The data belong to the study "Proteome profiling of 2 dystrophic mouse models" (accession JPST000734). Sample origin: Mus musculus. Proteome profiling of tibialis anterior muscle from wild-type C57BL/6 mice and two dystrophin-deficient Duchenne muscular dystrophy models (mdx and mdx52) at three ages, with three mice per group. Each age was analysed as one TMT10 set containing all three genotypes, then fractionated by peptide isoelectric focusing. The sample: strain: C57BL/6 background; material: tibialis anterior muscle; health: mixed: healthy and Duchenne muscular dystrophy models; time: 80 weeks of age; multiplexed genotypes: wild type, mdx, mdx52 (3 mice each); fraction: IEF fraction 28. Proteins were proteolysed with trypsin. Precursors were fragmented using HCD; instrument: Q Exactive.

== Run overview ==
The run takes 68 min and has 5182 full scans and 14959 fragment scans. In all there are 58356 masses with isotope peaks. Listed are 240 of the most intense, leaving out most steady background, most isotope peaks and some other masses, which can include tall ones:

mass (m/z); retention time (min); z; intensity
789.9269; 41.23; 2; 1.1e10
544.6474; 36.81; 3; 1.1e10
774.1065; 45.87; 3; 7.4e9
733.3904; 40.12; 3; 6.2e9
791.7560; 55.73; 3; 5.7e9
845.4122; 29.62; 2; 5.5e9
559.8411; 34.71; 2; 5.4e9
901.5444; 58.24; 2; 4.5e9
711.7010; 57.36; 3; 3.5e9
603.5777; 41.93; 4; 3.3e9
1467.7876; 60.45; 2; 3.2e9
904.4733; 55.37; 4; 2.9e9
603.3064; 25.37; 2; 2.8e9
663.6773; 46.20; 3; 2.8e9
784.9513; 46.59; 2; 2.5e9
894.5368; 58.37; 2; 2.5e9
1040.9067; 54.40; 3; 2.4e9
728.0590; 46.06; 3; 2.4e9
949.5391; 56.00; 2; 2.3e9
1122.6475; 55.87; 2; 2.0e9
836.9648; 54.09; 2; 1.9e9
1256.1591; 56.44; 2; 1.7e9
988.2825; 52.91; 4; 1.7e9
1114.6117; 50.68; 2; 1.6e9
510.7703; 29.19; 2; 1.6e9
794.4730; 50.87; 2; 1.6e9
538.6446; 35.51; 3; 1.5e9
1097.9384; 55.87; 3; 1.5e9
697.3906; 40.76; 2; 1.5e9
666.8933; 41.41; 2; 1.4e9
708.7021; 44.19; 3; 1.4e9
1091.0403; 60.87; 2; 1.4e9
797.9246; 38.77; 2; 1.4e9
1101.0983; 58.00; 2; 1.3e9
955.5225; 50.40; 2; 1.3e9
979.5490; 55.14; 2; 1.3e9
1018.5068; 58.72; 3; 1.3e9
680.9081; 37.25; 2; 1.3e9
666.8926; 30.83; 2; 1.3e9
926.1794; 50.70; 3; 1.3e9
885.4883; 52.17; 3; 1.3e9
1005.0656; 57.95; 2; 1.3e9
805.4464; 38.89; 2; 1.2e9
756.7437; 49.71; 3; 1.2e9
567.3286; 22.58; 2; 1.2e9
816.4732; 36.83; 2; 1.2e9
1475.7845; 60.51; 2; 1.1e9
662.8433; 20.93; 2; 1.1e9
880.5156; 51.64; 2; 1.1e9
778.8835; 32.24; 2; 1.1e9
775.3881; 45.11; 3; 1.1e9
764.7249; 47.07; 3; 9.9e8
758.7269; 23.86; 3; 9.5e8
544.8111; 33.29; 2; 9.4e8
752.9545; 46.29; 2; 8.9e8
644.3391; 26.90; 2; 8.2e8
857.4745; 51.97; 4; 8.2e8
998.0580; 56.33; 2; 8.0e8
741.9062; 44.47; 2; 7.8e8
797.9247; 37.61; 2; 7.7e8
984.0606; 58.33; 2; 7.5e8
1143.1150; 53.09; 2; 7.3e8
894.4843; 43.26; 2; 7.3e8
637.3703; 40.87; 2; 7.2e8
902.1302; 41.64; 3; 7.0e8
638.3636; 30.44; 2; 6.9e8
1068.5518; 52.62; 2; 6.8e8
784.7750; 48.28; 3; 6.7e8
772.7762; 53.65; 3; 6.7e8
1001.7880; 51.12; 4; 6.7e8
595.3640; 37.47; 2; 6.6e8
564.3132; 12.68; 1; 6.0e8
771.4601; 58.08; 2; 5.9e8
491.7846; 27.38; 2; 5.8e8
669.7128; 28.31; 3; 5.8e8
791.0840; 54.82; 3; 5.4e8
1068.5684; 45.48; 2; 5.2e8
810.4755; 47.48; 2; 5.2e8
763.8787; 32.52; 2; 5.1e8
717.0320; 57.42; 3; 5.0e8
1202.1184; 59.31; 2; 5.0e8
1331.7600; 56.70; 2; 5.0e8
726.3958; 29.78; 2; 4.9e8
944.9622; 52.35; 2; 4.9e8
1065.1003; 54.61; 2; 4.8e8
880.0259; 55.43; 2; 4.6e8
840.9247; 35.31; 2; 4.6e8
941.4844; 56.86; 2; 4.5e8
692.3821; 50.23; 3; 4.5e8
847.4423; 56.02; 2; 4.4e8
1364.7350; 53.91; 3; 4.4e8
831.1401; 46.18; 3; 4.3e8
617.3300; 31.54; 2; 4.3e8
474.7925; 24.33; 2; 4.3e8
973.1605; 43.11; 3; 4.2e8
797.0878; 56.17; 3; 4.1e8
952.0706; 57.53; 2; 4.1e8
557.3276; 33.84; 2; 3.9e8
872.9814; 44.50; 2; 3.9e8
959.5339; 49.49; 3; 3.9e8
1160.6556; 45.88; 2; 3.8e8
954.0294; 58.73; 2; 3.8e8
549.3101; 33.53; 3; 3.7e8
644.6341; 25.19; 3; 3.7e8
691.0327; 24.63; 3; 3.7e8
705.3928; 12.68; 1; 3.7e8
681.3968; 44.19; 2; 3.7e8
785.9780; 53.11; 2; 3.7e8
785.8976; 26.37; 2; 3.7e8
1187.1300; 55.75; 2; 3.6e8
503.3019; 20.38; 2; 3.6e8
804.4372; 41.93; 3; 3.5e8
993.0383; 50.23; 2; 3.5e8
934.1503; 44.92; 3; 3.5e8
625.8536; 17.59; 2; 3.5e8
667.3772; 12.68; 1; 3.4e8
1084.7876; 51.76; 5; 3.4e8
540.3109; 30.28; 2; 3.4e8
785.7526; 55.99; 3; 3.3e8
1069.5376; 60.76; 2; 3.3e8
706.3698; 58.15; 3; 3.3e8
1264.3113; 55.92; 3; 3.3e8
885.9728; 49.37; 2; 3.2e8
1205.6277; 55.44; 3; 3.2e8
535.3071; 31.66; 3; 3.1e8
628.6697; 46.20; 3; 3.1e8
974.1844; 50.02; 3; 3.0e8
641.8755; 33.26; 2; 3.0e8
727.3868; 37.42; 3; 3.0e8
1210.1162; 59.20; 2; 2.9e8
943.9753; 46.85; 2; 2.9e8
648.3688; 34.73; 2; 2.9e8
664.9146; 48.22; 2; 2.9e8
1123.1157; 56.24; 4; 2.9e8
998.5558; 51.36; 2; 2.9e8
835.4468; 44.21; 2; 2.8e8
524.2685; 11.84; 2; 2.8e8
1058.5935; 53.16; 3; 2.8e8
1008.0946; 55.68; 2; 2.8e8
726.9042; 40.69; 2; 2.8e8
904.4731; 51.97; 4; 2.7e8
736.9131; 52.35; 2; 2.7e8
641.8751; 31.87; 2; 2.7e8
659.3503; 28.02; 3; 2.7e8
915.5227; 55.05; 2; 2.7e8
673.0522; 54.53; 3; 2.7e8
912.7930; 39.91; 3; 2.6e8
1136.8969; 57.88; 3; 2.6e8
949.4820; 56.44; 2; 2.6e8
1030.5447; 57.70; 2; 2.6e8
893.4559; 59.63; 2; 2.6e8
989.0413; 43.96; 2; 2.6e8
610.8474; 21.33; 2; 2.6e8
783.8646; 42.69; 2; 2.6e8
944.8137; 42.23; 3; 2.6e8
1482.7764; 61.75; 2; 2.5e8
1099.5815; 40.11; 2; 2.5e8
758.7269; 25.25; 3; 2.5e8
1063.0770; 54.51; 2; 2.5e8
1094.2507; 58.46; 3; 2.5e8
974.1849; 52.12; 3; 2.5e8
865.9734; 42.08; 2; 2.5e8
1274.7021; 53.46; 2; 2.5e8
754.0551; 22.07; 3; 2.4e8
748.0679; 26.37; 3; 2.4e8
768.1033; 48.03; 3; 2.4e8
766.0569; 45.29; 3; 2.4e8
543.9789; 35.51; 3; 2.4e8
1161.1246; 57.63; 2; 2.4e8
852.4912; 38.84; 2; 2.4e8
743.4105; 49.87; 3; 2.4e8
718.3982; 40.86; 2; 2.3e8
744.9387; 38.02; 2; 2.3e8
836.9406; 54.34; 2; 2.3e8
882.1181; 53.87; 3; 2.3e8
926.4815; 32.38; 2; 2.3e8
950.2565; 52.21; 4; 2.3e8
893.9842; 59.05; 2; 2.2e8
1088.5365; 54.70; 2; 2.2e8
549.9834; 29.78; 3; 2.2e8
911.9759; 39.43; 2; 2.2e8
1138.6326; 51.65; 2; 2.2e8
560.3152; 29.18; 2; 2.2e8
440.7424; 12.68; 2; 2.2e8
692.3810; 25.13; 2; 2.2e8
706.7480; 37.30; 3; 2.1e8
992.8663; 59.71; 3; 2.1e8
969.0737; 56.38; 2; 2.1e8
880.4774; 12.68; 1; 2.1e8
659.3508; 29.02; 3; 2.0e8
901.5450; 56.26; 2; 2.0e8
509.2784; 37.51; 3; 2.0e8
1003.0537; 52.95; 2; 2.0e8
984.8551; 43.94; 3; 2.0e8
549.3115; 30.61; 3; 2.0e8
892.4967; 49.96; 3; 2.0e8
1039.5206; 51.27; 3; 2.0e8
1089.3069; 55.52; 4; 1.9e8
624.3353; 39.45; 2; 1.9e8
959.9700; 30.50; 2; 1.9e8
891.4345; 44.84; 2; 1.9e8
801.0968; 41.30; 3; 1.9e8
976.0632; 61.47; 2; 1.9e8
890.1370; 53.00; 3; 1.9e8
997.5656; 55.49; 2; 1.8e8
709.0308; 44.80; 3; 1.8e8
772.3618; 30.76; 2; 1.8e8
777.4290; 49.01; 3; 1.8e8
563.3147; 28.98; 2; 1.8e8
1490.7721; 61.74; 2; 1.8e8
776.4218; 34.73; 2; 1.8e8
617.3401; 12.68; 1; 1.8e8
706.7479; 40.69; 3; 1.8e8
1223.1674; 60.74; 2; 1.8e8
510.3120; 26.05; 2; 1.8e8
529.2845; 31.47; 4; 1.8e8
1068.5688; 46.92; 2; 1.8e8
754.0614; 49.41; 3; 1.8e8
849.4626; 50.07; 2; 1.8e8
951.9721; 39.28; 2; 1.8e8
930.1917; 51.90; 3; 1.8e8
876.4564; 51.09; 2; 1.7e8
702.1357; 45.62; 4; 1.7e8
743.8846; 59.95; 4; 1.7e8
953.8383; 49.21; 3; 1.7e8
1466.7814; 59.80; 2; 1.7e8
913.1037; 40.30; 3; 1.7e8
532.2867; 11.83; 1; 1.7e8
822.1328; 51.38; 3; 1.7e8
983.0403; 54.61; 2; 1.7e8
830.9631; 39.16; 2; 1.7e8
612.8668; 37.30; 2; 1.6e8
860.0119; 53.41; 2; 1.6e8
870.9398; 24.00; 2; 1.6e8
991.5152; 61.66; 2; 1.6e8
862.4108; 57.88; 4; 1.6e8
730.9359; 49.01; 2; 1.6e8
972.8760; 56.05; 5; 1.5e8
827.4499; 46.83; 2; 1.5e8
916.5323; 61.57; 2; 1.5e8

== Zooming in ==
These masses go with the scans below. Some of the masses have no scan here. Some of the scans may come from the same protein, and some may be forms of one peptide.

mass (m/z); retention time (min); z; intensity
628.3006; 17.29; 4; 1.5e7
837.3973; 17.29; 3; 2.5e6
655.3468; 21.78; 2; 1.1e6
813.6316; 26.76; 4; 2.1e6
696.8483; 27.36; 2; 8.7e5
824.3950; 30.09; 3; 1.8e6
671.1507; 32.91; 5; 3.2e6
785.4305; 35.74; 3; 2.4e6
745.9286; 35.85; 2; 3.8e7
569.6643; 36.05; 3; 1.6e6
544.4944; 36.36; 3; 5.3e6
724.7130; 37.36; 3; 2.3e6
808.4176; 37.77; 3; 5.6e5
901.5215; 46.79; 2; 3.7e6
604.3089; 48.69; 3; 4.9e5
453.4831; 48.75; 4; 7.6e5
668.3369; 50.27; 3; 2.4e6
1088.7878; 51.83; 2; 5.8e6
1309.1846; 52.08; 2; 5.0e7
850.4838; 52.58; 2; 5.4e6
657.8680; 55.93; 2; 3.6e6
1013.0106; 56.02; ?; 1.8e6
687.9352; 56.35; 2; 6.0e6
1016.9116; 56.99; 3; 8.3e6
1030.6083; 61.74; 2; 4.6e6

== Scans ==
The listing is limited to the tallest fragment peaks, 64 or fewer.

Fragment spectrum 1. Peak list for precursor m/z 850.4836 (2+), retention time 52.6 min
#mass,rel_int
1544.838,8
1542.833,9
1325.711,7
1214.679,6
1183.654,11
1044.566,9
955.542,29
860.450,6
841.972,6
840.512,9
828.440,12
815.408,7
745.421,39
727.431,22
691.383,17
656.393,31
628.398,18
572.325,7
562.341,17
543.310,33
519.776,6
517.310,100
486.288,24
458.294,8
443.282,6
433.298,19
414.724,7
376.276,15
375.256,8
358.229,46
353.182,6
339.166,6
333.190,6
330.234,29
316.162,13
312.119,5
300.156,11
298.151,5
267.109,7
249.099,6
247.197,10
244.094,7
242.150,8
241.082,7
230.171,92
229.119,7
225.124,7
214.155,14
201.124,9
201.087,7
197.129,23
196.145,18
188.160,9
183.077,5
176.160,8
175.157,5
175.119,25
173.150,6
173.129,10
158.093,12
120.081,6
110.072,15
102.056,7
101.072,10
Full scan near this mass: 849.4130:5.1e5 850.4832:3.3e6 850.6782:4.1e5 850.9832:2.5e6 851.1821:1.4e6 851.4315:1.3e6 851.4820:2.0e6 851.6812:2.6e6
Peak identities:
y1 +R 175.119
y3 +GT 333.190
y5 +AL 517.310
y7 +LD 745.421
y8 +D 860.450
y10 +AL 1044.566
y12 +GI 1214.679
b1 +[+229.1629]-Q 358.229
b2 +Q 486.288
b3 +G 543.310
b4 +I 656.393
b5 +A 727.431
b6 +L 840.512
b7 +D 955.542
b9 +LD 1183.654
y1-NH3 158.093
y3-NH3 316.162
y13-NH3 1325.711
a1 330.234
a2 458.294
a4 628.398
precursor-NH3++ 841.972
int(LD-CO) 201.124
int(LD) 229.119
int(GIA) 242.150
int(ALD) 300.156
Imm-Q 101.072
cleaved tag 230.171
Matches:
1. [+229.1629]-QQGIALDLDALGTR - 99%

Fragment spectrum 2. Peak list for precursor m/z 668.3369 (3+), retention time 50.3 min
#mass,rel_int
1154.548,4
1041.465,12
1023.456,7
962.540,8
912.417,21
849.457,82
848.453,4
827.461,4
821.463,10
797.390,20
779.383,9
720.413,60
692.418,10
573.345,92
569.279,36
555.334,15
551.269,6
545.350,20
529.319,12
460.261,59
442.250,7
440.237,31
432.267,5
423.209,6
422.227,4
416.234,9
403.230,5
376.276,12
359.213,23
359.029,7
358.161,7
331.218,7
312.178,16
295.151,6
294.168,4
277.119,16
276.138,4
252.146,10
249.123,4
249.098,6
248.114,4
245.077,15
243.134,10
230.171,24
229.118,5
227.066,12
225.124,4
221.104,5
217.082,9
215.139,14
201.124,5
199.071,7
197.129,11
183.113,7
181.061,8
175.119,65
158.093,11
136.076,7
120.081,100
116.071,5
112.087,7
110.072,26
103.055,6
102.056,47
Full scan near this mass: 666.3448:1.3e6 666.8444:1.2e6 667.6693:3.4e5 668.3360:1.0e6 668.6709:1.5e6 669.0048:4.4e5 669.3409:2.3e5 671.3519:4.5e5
Peak identities:
y1 +R 175.119
y2 +H 312.178
y3 +Q 440.237
y4 +E 569.279
y6 +EV 797.390
y7 +D 912.417
y8 +E 1041.465
y9 +L 1154.548
b1 +[+229.1629]-E 359.213
b2 +T 460.261
b3 +I 573.345
b4 +F 720.413
b5 +E 849.457
b6 +L 962.540
y1-NH3 158.093
y2-H2O 294.168
y2-NH3 295.151
y3-H2O 422.227
y3-NH3 423.209
y4-H2O 551.269
y4-H2O++ 276.138
y6-H2O 779.383
y8-H2O 1023.456
b2-H2O 442.250
b3-H2O 555.334
a1 331.218
a2 432.267
a3 545.350
a4 692.418
a5 821.463
int(TI-H2O) 197.129
int(EV-CO) 201.124
int(TI) 215.139
int(ED-CO) 217.082
int(EL-H2O) 225.124
int(ED-H2O) 227.066
int(EV) 229.118
int(EL) 243.134
int(ED) 245.077
int(FE-CO) 249.123
int(FE) 277.119
int(LED) 358.161
Imm-E 102.056
Imm-H 110.072
Imm-R-NH3 112.087
Imm-F 120.081
cleaved tag 230.171
Matches:
1. [+229.1629]-ETIFELEDEVEQHR - 99%

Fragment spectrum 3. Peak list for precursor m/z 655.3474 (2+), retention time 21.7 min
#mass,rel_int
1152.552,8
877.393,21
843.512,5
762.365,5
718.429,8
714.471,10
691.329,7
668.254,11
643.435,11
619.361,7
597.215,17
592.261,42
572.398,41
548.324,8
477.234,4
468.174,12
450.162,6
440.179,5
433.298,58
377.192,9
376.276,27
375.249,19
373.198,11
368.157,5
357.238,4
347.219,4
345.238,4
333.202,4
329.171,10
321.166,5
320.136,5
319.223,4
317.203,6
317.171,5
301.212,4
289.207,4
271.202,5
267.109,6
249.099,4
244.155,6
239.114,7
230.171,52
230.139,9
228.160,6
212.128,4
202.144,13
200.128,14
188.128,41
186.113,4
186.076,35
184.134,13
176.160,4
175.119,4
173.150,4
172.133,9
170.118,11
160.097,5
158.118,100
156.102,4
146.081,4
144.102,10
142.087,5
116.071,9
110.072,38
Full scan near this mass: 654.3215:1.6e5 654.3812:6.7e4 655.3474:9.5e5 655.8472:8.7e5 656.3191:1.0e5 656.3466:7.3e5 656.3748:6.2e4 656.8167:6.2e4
Peak identities:
y1 +K[+229.1629] 376.276
y2 +G 433.298
y3 +D 548.324
y4 +A 619.361
y5 +V 718.429
b1 +[+229.1629]-S 317.203
b2 +C[+57.0215] 477.234
b3 +D 592.261
b4 +V 691.329
b5 +A 762.365
b6 +D 877.393
a1 289.207
cleaved tag 230.171
Matches:
1. [+229.1629]-SC[+57.0215]DVADGK[+229.1629] - 99%

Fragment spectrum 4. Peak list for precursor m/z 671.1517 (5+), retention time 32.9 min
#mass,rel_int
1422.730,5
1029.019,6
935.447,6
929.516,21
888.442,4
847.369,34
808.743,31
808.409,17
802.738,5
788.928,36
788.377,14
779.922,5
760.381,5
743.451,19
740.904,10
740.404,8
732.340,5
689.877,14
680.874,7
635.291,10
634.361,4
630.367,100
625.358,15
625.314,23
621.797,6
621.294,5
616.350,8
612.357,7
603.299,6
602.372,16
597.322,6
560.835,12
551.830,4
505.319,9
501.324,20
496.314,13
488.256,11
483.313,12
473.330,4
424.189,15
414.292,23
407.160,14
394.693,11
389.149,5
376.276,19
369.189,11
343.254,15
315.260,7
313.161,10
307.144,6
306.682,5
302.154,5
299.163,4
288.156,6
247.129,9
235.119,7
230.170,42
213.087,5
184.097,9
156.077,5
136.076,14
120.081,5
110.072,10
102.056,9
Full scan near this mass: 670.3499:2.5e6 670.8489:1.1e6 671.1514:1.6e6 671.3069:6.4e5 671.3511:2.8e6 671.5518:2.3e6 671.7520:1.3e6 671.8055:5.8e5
Peak identities:
y1 +K[+229.1629] 376.276
y2 +E 505.319
y3 +E 634.361
y4++ +K[+229.1629] 496.314
y5++ +E 560.835
y6++ +E 625.358
y7++ +E 689.877
y8++ +T 740.404
y9++ +P 788.928
y16+++ 808.409
b1 +[+229.1629]-L 343.254
b2 +A 414.292
b3 +S 501.324
b4 +E 630.367
b5 +L 743.451
b7 +AD 929.516
b14++ 888.442
y3-H2O 616.350
y5-H2O++ 551.830
y7-H2O++ 680.874
y9-H2O++ 779.922
b3-H2O 483.313
b4-H2O 612.357
a1 315.260
a3 473.330
a4 602.372
int(DP) 213.087
int(PH) 235.119
int(PDR) 369.189
int(PDRPH) 603.299
int(PDRPHE) 732.340
Imm-E 102.056
Imm-H 110.072
cleaved tag 230.170
y8++ M+1 740.904
y16+++ M+1 808.743
Matches:
1. [+229.1629]-LASELADPDRPHEDPTEEEK[+229.1629]EEK[+229.1629] - 99%

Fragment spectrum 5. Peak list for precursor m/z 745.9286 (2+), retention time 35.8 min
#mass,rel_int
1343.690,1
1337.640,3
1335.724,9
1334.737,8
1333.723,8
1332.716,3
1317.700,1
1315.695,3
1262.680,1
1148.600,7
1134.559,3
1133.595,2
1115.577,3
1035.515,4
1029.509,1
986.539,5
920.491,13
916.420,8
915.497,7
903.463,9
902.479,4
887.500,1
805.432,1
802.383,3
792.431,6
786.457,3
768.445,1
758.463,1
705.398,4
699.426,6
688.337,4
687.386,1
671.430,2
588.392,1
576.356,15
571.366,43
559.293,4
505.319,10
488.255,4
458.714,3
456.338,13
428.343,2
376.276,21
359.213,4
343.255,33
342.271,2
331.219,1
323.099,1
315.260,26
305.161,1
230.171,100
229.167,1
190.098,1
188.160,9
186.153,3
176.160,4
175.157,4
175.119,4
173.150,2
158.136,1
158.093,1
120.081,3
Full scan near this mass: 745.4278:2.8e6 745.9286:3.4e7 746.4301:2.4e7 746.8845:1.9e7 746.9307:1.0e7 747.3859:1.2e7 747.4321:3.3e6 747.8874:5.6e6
Peak identities:
y1 +K[+229.1629] 376.276
y2 +E 505.319
y3 +A 576.356
y4 +E 705.398
y5 +S 792.431
y6 +Q 920.491
y7 +D 1035.515
y8 +L 1148.600
b1 +[+229.1629]-I 343.255
b2 +L 456.338
b3 +D 571.366
b4 +Q 699.426
b5 +S 786.457
b6 +E 915.497
b7 +A 986.539
b8 +E 1115.577
y4-H2O 687.386
y6-H2O 902.479
y6-NH3 903.463
b5-H2O 768.445
a1 315.260
a2 428.343
a4 671.430
a5 758.463
a6 887.500
cleaved tag 230.171
Matches:
1. [+229.1629]-ILDQSEAEK[+229.1629] - 99%
Probably co-isolated: [+229.1629]-EEAENNLAAFR (2+), giving y1 175.119, b2 488.255, b3 559.293, b4 688.337, b5 802.383, y7 805.432, b6 916.420, b7 1029.509, y10 1134.559

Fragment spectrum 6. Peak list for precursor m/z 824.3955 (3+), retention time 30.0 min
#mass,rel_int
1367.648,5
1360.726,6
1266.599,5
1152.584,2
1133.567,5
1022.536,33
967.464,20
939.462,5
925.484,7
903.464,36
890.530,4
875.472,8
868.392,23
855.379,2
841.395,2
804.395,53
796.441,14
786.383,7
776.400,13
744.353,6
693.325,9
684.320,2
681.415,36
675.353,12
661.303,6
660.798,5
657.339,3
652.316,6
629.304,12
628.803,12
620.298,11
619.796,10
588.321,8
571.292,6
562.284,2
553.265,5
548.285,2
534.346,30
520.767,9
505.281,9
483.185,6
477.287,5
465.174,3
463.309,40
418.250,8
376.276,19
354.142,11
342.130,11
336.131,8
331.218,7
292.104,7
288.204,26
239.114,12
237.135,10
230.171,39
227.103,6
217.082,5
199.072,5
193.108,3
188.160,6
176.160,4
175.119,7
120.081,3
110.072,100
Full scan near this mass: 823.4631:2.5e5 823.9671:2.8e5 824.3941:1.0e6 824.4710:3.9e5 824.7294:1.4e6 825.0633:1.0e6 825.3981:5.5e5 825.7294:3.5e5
Peak identities:
y1 +K[+229.1629] 376.276
y2 +S 463.309
y3 +A 534.346
y4 +F 681.415
y5 +D 796.441
y6 +E 925.484
y7 +P 1022.536
y9 +DE 1266.599
y10 +T 1367.648
b1 +[+229.1629]-T 331.218
b2 +S 418.250
b3 +S 505.281
b4 +M[+15.9949] 652.316
b6 +SE 868.392
b7 +V 967.464
b10++ +HTD 660.798
y8-H2O 1133.567
y11-NH3++ 744.353
b4-CH4SO 588.321
b5-CH4SO 675.353
b6-CH4SO 804.395
b7-CH4SO 903.464
a3 477.287
a7 939.462
int(SE-H2O) 199.072
int(SE) 217.082
int(EP) 227.103
int(VH) 237.135
int(HT) 239.114
int(HTD-H2O) 336.131
int(DEP) 342.130
int(HTD) 354.142
int(HTDE) 483.185
Imm-H 110.072
Imm-F 120.081
cleaved tag 230.171
b10++ M+1 661.303
Matches:
1. [+229.1629]-TSSM[+15.9949]SEVHTDEPEDFASK[+229.1629] - 99%

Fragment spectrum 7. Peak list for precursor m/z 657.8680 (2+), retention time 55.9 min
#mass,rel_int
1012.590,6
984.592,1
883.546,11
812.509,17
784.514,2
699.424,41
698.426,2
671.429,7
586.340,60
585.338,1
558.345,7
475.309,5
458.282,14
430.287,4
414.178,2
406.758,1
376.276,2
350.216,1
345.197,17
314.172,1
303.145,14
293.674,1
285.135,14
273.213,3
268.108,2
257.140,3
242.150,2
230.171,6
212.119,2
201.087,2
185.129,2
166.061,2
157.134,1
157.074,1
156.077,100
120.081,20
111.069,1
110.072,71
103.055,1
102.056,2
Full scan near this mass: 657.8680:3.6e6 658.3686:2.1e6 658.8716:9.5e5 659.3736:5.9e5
Peak identities:
y1 +H 156.077
y2 +F 303.145
b1 +[+229.1629]-D 345.197
b2 +L 458.282
b3 +Q 586.340
b4 +I 699.424
b5 +L 812.509
b6 +A 883.546
b7 +E 1012.590
y2-H2O 285.135
y3-H2O 414.178
a2 430.287
a3 558.345
a4 671.429
a5 784.514
a7 984.592
int(LA-CO) 157.134
int(LA) 185.129
int(AE) 201.087
int(LQ) 242.150
int(LAE) 314.172
Imm-E 102.056
Imm-H 110.072
Imm-F 120.081
cleaved tag 230.171
Matches:
1. [+229.1629]-DLQILAEFH - 99%

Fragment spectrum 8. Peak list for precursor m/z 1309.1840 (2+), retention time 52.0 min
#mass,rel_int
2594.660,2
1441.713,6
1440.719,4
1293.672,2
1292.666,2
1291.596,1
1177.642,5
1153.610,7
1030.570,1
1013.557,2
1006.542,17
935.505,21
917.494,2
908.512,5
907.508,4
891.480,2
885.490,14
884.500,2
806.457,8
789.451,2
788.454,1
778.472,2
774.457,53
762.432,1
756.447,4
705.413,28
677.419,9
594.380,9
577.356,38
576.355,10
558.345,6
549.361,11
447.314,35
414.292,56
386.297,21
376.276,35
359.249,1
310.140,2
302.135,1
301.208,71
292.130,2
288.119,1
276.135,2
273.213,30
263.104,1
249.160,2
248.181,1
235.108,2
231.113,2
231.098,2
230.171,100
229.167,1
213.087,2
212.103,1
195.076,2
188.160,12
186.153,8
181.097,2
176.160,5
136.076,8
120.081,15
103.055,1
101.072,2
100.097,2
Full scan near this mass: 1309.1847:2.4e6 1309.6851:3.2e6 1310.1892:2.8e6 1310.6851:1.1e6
Peak identities:
y1 +K[+229.1629] 376.276
y2 +A 447.314
y3 +E 576.355
y5 +PT 774.457
y7 +QQ 1030.570
y8 +F 1177.642
y9 +D 1292.666
b1 +[+229.1629]-A 301.208
b2 +L 414.292
b3 +Y 577.356
b4 +Q 705.413
b5 +T 806.457
b6 +E 935.505
b7 +A 1006.542
b8 +F 1153.610
b11 +TAD 1440.719
y1-NH3 359.249
y3-H2O 558.345
y5-H2O 756.447
y6-H2O 884.500
y6-NH3 885.490
y7-NH3 1013.557
b5-H2O 788.454
b6-H2O 917.494
a1 273.213
a2 386.297
a3 549.361
a4 677.419
a5 778.472
a6 907.508
int(TE-H2O) 213.087
int(TE) 231.098
int(DF-CO) 235.108
int(DF) 263.104
int(FQ) 276.135
int(TAD) 288.119
int(YQ) 292.130
int(TEA) 302.135
Imm-Q 101.072
Imm-F 120.081
Imm-Y 136.076
cleaved tag 230.171
y9 M+1 1293.672
b11 M+1 1441.713
Matches:
1. [+229.1629]-ALYQTEAFTADFQQPTEAK[+229.1629] - 99%

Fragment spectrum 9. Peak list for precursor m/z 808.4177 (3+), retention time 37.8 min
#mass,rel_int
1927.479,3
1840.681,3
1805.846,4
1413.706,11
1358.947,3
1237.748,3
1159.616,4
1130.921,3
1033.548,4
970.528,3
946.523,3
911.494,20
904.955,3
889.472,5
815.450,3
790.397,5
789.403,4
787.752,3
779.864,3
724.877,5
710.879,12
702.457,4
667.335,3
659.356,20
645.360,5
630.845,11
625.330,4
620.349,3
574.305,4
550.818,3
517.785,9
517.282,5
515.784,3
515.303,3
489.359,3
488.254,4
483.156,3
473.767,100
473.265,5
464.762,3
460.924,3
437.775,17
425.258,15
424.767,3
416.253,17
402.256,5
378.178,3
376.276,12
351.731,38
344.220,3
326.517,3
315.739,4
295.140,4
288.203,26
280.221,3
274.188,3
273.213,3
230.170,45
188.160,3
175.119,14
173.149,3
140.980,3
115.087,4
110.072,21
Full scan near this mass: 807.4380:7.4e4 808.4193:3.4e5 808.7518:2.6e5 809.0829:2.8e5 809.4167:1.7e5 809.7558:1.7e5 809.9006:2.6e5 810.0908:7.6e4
Peak identities:
y1 +R 175.119
y2 +L 288.203
y8++ 488.254
b2 +[+229.1629]-K[+229.1629]D 702.457
b2++ 351.731
b3++ +E 416.253
b4 +N[+0.9840] 946.523
b4++ 473.767
b5 +S 1033.548
b5++ 517.282
b7++ +IN 630.845
b8++ +G 659.356
b9++ +M 724.877
y8-CH4SO 911.494
b4-H2O++ 464.762
cleaved tag 230.170
Matches:
1. [+229.1629]-K[+229.1629]DEN[+0.9840]SINGMPNM[+15.9949]TVELR - 75%
2. [+229.1629]-K[+229.1629]DEN[+0.9840]SINGMP[+15.9949]NMTVELR - 20%

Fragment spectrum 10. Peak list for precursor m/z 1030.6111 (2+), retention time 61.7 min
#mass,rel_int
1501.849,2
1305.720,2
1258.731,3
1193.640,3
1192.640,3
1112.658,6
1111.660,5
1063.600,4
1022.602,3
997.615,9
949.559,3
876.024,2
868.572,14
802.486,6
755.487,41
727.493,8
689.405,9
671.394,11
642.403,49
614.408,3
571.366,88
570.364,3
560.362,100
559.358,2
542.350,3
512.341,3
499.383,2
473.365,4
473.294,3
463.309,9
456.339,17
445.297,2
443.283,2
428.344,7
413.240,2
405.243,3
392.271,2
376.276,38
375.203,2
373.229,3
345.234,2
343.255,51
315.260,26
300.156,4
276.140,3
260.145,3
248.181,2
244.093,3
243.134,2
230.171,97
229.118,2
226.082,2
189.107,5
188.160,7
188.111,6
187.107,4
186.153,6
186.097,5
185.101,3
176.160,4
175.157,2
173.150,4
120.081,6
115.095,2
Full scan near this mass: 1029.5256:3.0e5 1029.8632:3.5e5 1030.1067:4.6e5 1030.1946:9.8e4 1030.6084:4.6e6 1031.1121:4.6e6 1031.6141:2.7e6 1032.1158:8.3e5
Peak identities:
y1 +K[+229.1629] 376.276
y2 +S 463.309
y3 +P 560.362
y4 +E 689.405
y5 +L 802.486
y6 +F 949.559
y7 +N 1063.600
y8 +E 1192.640
y9 +I 1305.720
b1 +[+229.1629]-L 343.255
b2 +I 456.339
b3 +D 571.366
b4 +A 642.403
b5 +L 755.487
b6 +I 868.572
b7 +E 997.615
b8 +N 1111.660
b9 +F 1258.731
y2-H2O 445.297
y3-H2O 542.350
y4-H2O 671.394
a1 315.260
a2 428.344
a4 614.408
a5 727.493
int(EN-H2O) 226.082
int(ID) 229.118
int(IE) 243.134
int(EN) 244.093
int(IDA) 300.156
int(NFL) 375.203
int(IDAL) 413.240
Imm-F 120.081
cleaved tag 230.171
b8 M+1 1112.658
y8 M+1 1193.640
Matches:
1. [+229.1629]-LIDALIENFLEPSK[+229.1629] - 99%

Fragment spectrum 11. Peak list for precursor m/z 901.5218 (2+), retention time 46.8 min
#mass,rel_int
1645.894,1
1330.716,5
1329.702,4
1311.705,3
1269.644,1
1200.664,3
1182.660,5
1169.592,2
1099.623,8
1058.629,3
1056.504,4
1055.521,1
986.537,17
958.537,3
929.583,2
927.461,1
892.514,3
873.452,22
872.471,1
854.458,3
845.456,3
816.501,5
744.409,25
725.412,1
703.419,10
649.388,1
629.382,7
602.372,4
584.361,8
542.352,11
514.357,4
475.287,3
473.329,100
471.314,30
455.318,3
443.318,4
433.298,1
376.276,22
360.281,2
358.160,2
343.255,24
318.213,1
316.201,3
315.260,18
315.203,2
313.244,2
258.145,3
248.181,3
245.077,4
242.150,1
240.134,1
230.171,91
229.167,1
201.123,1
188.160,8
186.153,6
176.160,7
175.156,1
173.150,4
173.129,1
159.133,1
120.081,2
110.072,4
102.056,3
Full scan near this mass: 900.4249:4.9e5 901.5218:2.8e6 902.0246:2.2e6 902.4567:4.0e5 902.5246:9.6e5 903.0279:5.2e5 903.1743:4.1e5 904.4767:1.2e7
Peak identities:
y1 +K[+229.1629] 376.276
y2 +P 473.329
y3 +E 602.372
y4 +T 703.419
y5 +L 816.501
y6 +L 929.583
y7 +E 1058.629
b1 +[+229.1629]-L 343.255
b2 +Q 471.314
b3 +A 542.352
b4 +S 629.382
b5 +D 744.409
b6 +E 873.452
b7 +L 986.537
b8 +L 1099.623
b9 +T 1200.664
b10 +E 1329.702
y2-H2O 455.318
y3-H2O 584.361
b9-H2O 1182.660
b10-H2O 1311.705
a1 315.260
a2 443.318
a3 514.357
a6 845.456
a7 958.537
precursor-H2O++ 892.514
int(DE) 245.077
int(DEL) 358.160
Imm-E 102.056
cleaved tag 230.171
b10 M+1 1330.716
Matches:
1. [+229.1629]-LQASDELLTEPK[+229.1629] - 99%

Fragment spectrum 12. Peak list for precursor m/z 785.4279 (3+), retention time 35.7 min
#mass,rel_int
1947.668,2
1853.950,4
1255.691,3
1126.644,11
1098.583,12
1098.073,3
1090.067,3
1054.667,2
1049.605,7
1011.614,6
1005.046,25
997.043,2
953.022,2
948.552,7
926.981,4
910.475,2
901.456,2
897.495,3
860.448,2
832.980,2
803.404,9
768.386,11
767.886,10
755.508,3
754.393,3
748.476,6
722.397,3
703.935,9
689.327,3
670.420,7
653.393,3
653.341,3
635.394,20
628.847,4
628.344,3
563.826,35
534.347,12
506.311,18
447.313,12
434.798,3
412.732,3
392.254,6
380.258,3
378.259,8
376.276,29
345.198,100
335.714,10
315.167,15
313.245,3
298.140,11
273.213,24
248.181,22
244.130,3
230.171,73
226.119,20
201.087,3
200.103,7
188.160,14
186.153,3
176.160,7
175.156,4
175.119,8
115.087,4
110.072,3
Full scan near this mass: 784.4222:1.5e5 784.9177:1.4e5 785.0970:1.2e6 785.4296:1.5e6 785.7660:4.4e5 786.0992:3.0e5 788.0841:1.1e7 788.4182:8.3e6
Peak identities:
y1 +K[+229.1629] 376.276
y2 +A 447.313
y3 +S 534.347
y4 +T 635.394
y5 +L 748.476
y7 +EA 948.552
y8 +T 1049.605
y9++ +K[+229.1629] 703.935
y11++ +EE 832.980
y12++ +E 897.495
y14++ +SQ 1005.046
b1 +[+229.1629]-D 345.198
b4 +SQE 689.327
b9++ 767.886
b10++ +A 803.404
b12++ +LT 910.475
y13-NH3++ 953.022
cleaved tag 230.171
b9++ M+1 768.386
Matches:
1. [+229.1629]-DSQEEEK[+229.1629]TEALTSAK[+229.1629] picked at isotope +1 - 90%

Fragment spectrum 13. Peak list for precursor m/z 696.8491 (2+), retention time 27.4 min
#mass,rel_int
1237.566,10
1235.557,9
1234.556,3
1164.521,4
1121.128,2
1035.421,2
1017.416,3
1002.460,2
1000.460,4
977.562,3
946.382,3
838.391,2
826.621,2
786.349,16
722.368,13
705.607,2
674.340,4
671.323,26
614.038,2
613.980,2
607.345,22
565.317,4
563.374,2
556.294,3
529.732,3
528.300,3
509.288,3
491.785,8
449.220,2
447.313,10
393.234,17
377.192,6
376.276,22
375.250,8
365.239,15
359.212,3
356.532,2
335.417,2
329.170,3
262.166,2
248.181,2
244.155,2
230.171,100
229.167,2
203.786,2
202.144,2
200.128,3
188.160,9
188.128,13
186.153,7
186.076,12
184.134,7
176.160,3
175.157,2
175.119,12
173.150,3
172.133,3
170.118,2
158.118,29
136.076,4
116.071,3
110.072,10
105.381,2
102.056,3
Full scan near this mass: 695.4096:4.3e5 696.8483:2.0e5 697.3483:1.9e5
Peak identities:
y1 +K[+229.1629] 376.276
y2 +A 447.313
y3 +C[+57.0215] 607.345
y4 +D 722.368
y6 +YD 1000.460
b1 +[+229.1629]-Y 393.234
b2 +Y 556.294
b3 +D 671.323
b4 +D 786.349
b5 +C[+57.0215] 946.382
b6 +A 1017.416
a1 365.239
a2 528.300
Imm-Y 136.076
cleaved tag 230.171
Matches:
1. [+229.1629]-YYDDC[+57.0215]AK[+229.1629] - 99%

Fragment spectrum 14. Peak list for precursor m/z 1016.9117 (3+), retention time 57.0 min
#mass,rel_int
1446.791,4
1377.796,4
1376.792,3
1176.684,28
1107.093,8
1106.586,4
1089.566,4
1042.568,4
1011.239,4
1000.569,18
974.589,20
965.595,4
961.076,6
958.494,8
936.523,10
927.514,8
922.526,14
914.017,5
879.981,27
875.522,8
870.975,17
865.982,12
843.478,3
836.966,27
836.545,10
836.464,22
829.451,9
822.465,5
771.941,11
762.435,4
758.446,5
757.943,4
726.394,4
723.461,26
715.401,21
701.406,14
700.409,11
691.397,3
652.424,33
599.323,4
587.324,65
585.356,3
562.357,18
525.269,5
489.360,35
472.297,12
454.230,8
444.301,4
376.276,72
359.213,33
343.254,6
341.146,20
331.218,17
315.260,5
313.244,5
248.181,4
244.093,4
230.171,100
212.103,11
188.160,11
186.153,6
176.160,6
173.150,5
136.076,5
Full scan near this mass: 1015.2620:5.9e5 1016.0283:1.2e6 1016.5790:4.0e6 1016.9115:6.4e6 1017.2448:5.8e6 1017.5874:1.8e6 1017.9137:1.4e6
Peak identities:
y1 +K[+229.1629] 376.276
y2 +L 489.360
y3 +Y 652.424
y4 +A 723.461
y5 +I 836.545
y6 +E 965.595
y8 +PN 1176.684
y10 +SL 1376.792
b1 +[+229.1629]-E 359.213
b2 +L 472.297
b3 +D 587.324
b4 +L 700.409
b5 +E 829.451
b6 +E 958.494
b8++ +NK[+229.1629] 715.401
b9++ +L 771.941
b10++ +E 836.464
b11++ +S 879.981
b12++ +L 936.523
b15++ +PNE 1106.586
b11-H2O++ 870.975
b12-H2O++ 927.514
a1 331.218
a2 444.301
int(PN) 212.103
int(EN) 244.093
int(PNE) 341.146
int(LPNE) 454.230
int(PNEIA) 525.269
Imm-Y 136.076
cleaved tag 230.171
b4 M+1 701.406
b10++ M+1 836.966
b15++ M+1 1107.093
y10 M+1 1377.796
Matches:
1. [+229.1629]-ELDLEENK[+229.1629]LESLPNEIAYLK[+229.1629] picked at isotope +1 - 90%

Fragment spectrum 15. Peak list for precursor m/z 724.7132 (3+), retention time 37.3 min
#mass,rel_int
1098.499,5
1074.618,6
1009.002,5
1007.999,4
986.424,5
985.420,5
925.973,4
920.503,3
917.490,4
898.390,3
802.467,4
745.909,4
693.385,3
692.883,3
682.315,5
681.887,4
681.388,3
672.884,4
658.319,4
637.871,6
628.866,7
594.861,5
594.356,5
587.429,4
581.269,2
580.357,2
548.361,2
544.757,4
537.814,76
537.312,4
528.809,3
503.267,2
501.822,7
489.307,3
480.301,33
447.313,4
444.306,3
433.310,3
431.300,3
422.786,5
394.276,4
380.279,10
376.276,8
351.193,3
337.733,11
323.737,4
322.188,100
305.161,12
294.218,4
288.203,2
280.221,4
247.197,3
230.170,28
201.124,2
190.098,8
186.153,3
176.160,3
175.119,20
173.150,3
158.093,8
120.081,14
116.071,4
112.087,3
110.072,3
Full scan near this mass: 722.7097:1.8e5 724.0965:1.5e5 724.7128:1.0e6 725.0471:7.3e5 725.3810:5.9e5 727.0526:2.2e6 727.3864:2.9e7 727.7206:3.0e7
Peak identities:
y1 +R 175.119
y2 +F 322.188
y5 +SGD 581.269
y6 +T 682.315
y8 +SE 898.390
y9 +S 985.420
y10 +I 1098.499
b1 +[+229.1629]-K[+229.1629] 587.429
b1++ 294.218
b2++ +S 337.733
b3++ +L 394.276
b4++ +G 422.786
b5++ +D 480.301
b6 +D 1074.618
b6++ 537.814
b7++ +I 594.356
b8++ +S 637.871
b9++ +S 681.388
b10++ +E 745.909
b14++ 925.973
y1-NH3 158.093
y2-NH3 305.161
b6-H2O++ 528.809
b8-H2O++ 628.866
int(SL) 201.124
Imm-R-NH3 112.087
Imm-F 120.081
cleaved tag 230.170
b7++ M+1 594.861
b9++ M+1 681.887
y9 M+1 986.424
Matches:
1. [+229.1629]-K[+229.1629]SLGDDISSETSGDFR - 99%

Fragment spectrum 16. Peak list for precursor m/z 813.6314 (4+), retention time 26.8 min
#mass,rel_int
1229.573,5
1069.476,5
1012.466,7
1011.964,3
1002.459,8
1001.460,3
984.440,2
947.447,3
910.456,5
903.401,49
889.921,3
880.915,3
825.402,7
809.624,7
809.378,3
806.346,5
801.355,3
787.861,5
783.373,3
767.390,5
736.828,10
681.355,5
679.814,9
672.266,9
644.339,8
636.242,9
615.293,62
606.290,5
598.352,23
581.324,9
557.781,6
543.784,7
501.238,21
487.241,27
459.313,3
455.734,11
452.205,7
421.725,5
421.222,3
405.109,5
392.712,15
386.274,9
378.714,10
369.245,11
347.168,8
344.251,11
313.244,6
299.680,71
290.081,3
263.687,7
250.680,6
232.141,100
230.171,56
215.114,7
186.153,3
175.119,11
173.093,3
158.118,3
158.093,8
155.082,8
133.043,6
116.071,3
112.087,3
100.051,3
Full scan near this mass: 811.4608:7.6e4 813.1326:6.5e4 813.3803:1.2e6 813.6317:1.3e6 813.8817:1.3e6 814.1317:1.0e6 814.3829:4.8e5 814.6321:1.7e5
Peak identities:
y1 +R 175.119
y2 +G 232.141
y3 +N[+0.9840] 347.168
y5 +C[+57.0215]E 636.242
y7 +GI 806.346
y8 +P 903.401
y8++ 452.205
y10++ +TK[+229.1629] 681.355
y12++ +C[+57.0215]Q 825.402
y13++ +E 889.921
b1 +[+229.1629]-R 386.274
b3 +PD 598.352
b3++ 299.680
b5++ +GE 392.712
b6++ +G 421.222
b7 +C[+57.0215] 1001.460
b7++ 501.238
b8++ +I 557.781
b9 +D 1229.573
b9++ 615.293
b10++ +E 679.814
b12++ +NE 801.355
b16+++ 783.373
y1-NH3 158.093
y2-NH3 215.114
y13-H2O++ 880.915
y15-H2O++ 1002.459
b3-NH3 581.324
b5-NH3 767.390
b7-NH3 984.440
b9-H2O++ 606.290
int(PG) 155.082
int(EC[+57.0215]) 290.081
int(C[+57.0215]EN[+0.9840]) 405.109
int(TK[+229.1629]) 459.313
int(PGIC[+57.0215]EN[+0.9840]) 672.266
Imm-R-NH3 112.087
Imm-C(cam) 133.043
cleaved tag 230.171
b6++ M+1 421.725
Matches:
1. [+229.1629]-RPDGEGC[+57.0215]IDENEC[+57.0215]QTK[+229.1629]PGIC[+57.0215]EN[+0.9840]GR picked at isotope +1 - 90%

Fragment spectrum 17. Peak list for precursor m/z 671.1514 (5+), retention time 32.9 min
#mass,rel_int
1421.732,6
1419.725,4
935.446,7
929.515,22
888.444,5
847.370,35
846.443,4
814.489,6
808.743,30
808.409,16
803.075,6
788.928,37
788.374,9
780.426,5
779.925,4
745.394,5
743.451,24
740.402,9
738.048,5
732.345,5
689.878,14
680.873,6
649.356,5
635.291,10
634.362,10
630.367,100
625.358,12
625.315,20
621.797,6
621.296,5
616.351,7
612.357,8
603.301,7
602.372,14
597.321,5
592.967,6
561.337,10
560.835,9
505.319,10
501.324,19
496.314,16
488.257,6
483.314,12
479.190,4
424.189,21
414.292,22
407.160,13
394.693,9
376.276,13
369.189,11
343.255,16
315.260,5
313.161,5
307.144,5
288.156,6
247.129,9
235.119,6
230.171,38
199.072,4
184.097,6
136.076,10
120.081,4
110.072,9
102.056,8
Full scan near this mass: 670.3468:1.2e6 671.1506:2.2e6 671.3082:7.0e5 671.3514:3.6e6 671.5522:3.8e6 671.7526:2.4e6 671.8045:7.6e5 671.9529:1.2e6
The same precursor as scan 4 and at about the same time. The peaks in common include scan 4's y3, y4++, y5++, y6++, y7++, y8++, y9++ and y16+++.
Peak identities:
y1 +K[+229.1629] 376.276
y2 +E 505.319
y3 +E 634.362
y4++ +K[+229.1629] 496.314
y5++ +E 560.835
y6++ +E 625.358
y7++ +E 689.878
y8++ +T 740.402
y9++ +P 788.928
y10++ +D 846.443
y16+++ 808.409
b1 +[+229.1629]-L 343.255
b2 +A 414.292
b3 +S 501.324
b4 +E 630.367
b5 +L 743.451
b6 +A 814.489
b7 +D 929.515
b10++ +PDR 649.356
b14++ 888.444
y3-H2O 616.351
y7-H2O++ 680.873
y9-H2O++ 779.925
b3-H2O 483.314
b4-H2O 612.357
a1 315.260
a4 602.372
int(PH) 235.119
int(PDR) 369.189
int(PHED) 479.190
int(PDRPH) 603.301
int(PDRPHE) 732.345
int(EEEK[+229.1629]) 745.394
Imm-E 102.056
Imm-H 110.072
cleaved tag 230.171
y5++ M+1 561.337
y9-H2O++ M+1 780.426
y16+++ M+1 808.743
Matches:
1. [+229.1629]-LASELADPDRPHEDPTEEEK[+229.1629]EEK[+229.1629] - 99%

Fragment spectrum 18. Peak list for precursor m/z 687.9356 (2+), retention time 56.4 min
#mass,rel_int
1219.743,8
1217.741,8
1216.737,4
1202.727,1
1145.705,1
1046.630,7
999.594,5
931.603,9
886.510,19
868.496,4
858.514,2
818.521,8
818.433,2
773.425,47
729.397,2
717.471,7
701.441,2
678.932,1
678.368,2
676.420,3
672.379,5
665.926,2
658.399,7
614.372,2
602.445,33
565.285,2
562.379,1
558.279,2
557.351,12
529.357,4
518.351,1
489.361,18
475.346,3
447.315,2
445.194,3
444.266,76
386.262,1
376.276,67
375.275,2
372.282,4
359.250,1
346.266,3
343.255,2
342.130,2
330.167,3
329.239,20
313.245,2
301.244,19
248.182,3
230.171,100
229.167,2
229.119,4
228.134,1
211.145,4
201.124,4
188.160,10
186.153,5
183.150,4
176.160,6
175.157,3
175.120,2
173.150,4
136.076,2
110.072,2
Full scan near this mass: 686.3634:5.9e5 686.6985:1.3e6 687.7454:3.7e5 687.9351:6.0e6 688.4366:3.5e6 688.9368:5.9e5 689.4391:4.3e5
Peak identities:
y1 +K[+229.1629] 376.276
y2 +I 489.361
y3 +L 602.445
y4 +D 717.471
y5 +T 818.521
y6 +I 931.603
y7 +D 1046.630
b1 +[+229.1629]-V 329.239
b2 +D 444.266
b3 +I 557.351
b4 +T 658.399
b5 +D 773.425
b6 +L 886.510
b7 +I 999.594
y1-NH3 359.250
b6-H2O 868.496
a1 301.244
a3 529.357
a6 858.514
precursor-H2O++ 678.932
int(DI-CO) 201.124
int(DI) 229.119
int(DIT) 330.167
int(DITD) 445.194
cleaved tag 230.171
Matches:
1. [+229.1629]-VDITDLIK[+229.1629] - 99%

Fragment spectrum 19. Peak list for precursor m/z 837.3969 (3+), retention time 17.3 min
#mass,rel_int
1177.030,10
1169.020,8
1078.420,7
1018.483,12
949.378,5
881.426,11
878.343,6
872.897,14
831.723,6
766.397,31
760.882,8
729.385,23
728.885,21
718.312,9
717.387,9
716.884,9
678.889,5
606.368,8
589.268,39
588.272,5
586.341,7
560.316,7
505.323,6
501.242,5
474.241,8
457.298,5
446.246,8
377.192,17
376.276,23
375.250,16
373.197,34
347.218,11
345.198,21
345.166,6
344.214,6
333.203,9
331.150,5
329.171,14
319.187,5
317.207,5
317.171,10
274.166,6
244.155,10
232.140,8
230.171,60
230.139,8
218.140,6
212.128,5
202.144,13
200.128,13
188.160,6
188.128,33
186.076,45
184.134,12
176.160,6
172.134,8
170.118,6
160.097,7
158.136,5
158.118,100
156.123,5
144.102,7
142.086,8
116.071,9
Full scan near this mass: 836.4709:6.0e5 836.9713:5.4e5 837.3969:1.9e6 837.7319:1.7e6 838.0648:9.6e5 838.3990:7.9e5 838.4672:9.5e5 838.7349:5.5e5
Peak identities:
y1 +K[+229.1629] 376.276
y2 +E 505.323
y3 +T 606.368
y4 +C[+57.0215] 766.397
y5 +D 881.426
y6 +H 1018.483
y8++ +GK[+229.1629] 716.884
b1 +[+229.1629]-D 345.198
b2 +E 474.241
b3 +D 589.268
b4 +E 718.312
b5 +C[+57.0215] 878.343
b6 +A 949.378
b7 +E 1078.420
b11++ 872.897
y2-H2O++ 244.155
a2 446.246
precursor-NH3+++ 831.723
cleaved tag 230.171
y8++ M+1 717.387
Matches:
1. [+229.1629]-DEDEC[+57.0215]AEGK[+229.1629]HDC[+57.0215]TEK[+229.1629] - 99%

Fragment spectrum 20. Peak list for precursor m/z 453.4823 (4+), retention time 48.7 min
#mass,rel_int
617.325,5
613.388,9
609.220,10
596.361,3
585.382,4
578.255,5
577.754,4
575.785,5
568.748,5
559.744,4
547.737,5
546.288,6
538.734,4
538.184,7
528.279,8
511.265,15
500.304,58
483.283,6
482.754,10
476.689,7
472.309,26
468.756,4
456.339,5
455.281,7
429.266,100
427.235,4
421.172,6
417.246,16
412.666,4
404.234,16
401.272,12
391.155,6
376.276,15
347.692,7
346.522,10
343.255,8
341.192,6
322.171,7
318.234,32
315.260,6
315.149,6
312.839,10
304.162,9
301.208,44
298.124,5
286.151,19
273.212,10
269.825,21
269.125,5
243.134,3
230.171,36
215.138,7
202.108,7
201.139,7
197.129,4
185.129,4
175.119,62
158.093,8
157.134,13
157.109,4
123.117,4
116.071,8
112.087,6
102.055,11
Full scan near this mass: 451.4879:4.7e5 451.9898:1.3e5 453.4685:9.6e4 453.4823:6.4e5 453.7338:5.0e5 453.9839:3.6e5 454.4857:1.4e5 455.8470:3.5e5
Peak identities:
y1 +R 175.119
y2 +E 304.162
y3 +L 417.246
y4 +E 546.288
y5 +A 617.325
b1 +[+229.1629]-A 301.208
b2 +Q 429.266
b3 +A 500.304
b4 +L 613.388
y1-H2O 157.109
y1-NH3 158.093
y2-H2O 286.151
y4-H2O 528.279
b4-NH3 596.361
a1 273.212
a2 401.272
a3 472.309
int(AL-CO) 157.134
int(AL) 185.129
int(IE-CO) 215.138
int(IE) 243.134
Imm-E 102.055
Imm-R-NH3 112.087
cleaved tag 230.171
Matches:
1. [+229.1629]-AQALAIETEAELER with a calcium ion in place of two protons (+37.947 Da) (unlocalised) - 90%

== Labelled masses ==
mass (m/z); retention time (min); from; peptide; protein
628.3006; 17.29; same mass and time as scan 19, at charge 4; [+229.1629]-DEDEC[+57.0215]AEGK[+229.1629]HDC[+57.0215]TEK[+229.1629]; Fbn1
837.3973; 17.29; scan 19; [+229.1629]-DEDEC[+57.0215]AEGK[+229.1629]HDC[+57.0215]TEK[+229.1629]; Fbn1
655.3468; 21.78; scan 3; [+229.1629]-SC[+57.0215]DVADGK[+229.1629]; Agl
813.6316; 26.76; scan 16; [+229.1629]-RPDGEGC[+57.0215]IDENEC[+57.0215]QTK[+229.1629]PGIC[+57.0215]EN[+0.9840]GR picked at isotope +1; Fbn1
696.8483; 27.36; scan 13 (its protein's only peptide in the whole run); [+229.1629]-YYDDC[+57.0215]AK[+229.1629]; Ppip5k1 (or a close relative) (rests on one peptide)
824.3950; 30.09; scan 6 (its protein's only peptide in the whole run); [+229.1629]-TSSM[+15.9949]SEVHTDEPEDFASK[+229.1629]; Slc8a3 (rests on one peptide)
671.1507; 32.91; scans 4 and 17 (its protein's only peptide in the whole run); [+229.1629]-LASELADPDRPHEDPTEEEK[+229.1629]EEK[+229.1629]; Slc20a2 (rests on one peptide)
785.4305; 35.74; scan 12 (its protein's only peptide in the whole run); [+229.1629]-DSQEEEK[+229.1629]TEALTSAK[+229.1629] picked at isotope +1; Gsn (rests on one peptide)
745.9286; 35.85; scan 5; [+229.1629]-ILDQSEAEK[+229.1629]; Mvp
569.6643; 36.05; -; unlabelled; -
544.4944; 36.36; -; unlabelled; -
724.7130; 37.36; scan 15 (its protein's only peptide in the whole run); [+229.1629]-K[+229.1629]SLGDDISSETSGDFR; Anxa3 (rests on one peptide)
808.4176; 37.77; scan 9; [+229.1629]-K[+229.1629]DEN[+0.9840]SINGMPNM[+15.9949]TVELR (site uncertain); Agl
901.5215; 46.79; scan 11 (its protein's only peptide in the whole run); [+229.1629]-LQASDELLTEPK[+229.1629]; Rint1 (rests on one peptide)
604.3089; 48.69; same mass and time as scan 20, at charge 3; [+229.1629]-AQALAIETEAELER plus a calcium ion in place of two protons (+37.947 Da), site not determined; Mvp
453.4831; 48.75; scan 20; [+229.1629]-AQALAIETEAELER plus a calcium ion in place of two protons (+37.947 Da), site not determined; Mvp
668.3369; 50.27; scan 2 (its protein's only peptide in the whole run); [+229.1629]-ETIFELEDEVEQHR; Specc1l (rests on one peptide)
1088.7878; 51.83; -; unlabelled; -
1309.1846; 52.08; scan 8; [+229.1629]-ALYQTEAFTADFQQPTEAK[+229.1629]; Serpina3k
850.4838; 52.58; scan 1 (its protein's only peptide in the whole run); [+229.1629]-QQGIALDLDALGTR; Abca9 (rests on one peptide)
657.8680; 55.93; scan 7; [+229.1629]-DLQILAEFH; Serpina3k (or a close relative)
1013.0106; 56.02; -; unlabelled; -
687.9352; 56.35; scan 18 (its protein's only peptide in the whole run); [+229.1629]-VDITDLIK[+229.1629]; Tbc1d8b (rests on one peptide)
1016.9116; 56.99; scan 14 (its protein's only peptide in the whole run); [+229.1629]-ELDLEENK[+229.1629]LESLPNEIAYLK[+229.1629] picked at isotope +1; Shoc2 (rests on one peptide)
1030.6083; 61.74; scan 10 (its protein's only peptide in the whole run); [+229.1629]-LIDALIENFLEPSK[+229.1629]; Pgm2l1 (rests on one peptide)

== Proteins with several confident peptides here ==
- Scans 3 and 9: 2 peptides of Glycogen debranching enzyme (Agl, F8VPN4). These scans cover residues 258-265 and 791-807 of its 1532 residues.
- Scans 5 and 20: 2 peptides of Major vault protein (Mvp, Q9EQK5). These scans cover residues 693-701 and 748-761 of its 861 residues.
- Scans 7 and 8: 2 peptides of Serine protease inhibitor A3K (Serpina3k, P07759). These scans cover residues 145-153 and 158-176 of its 418 residues. 1 of the peptides could also come from a close relative.
- Scans 16 and 19: 2 peptides of Fibrillin-1 (Fbn1, Q61554). These scans cover residues 2249-2263 and 2285-2308 of its 2873 residues.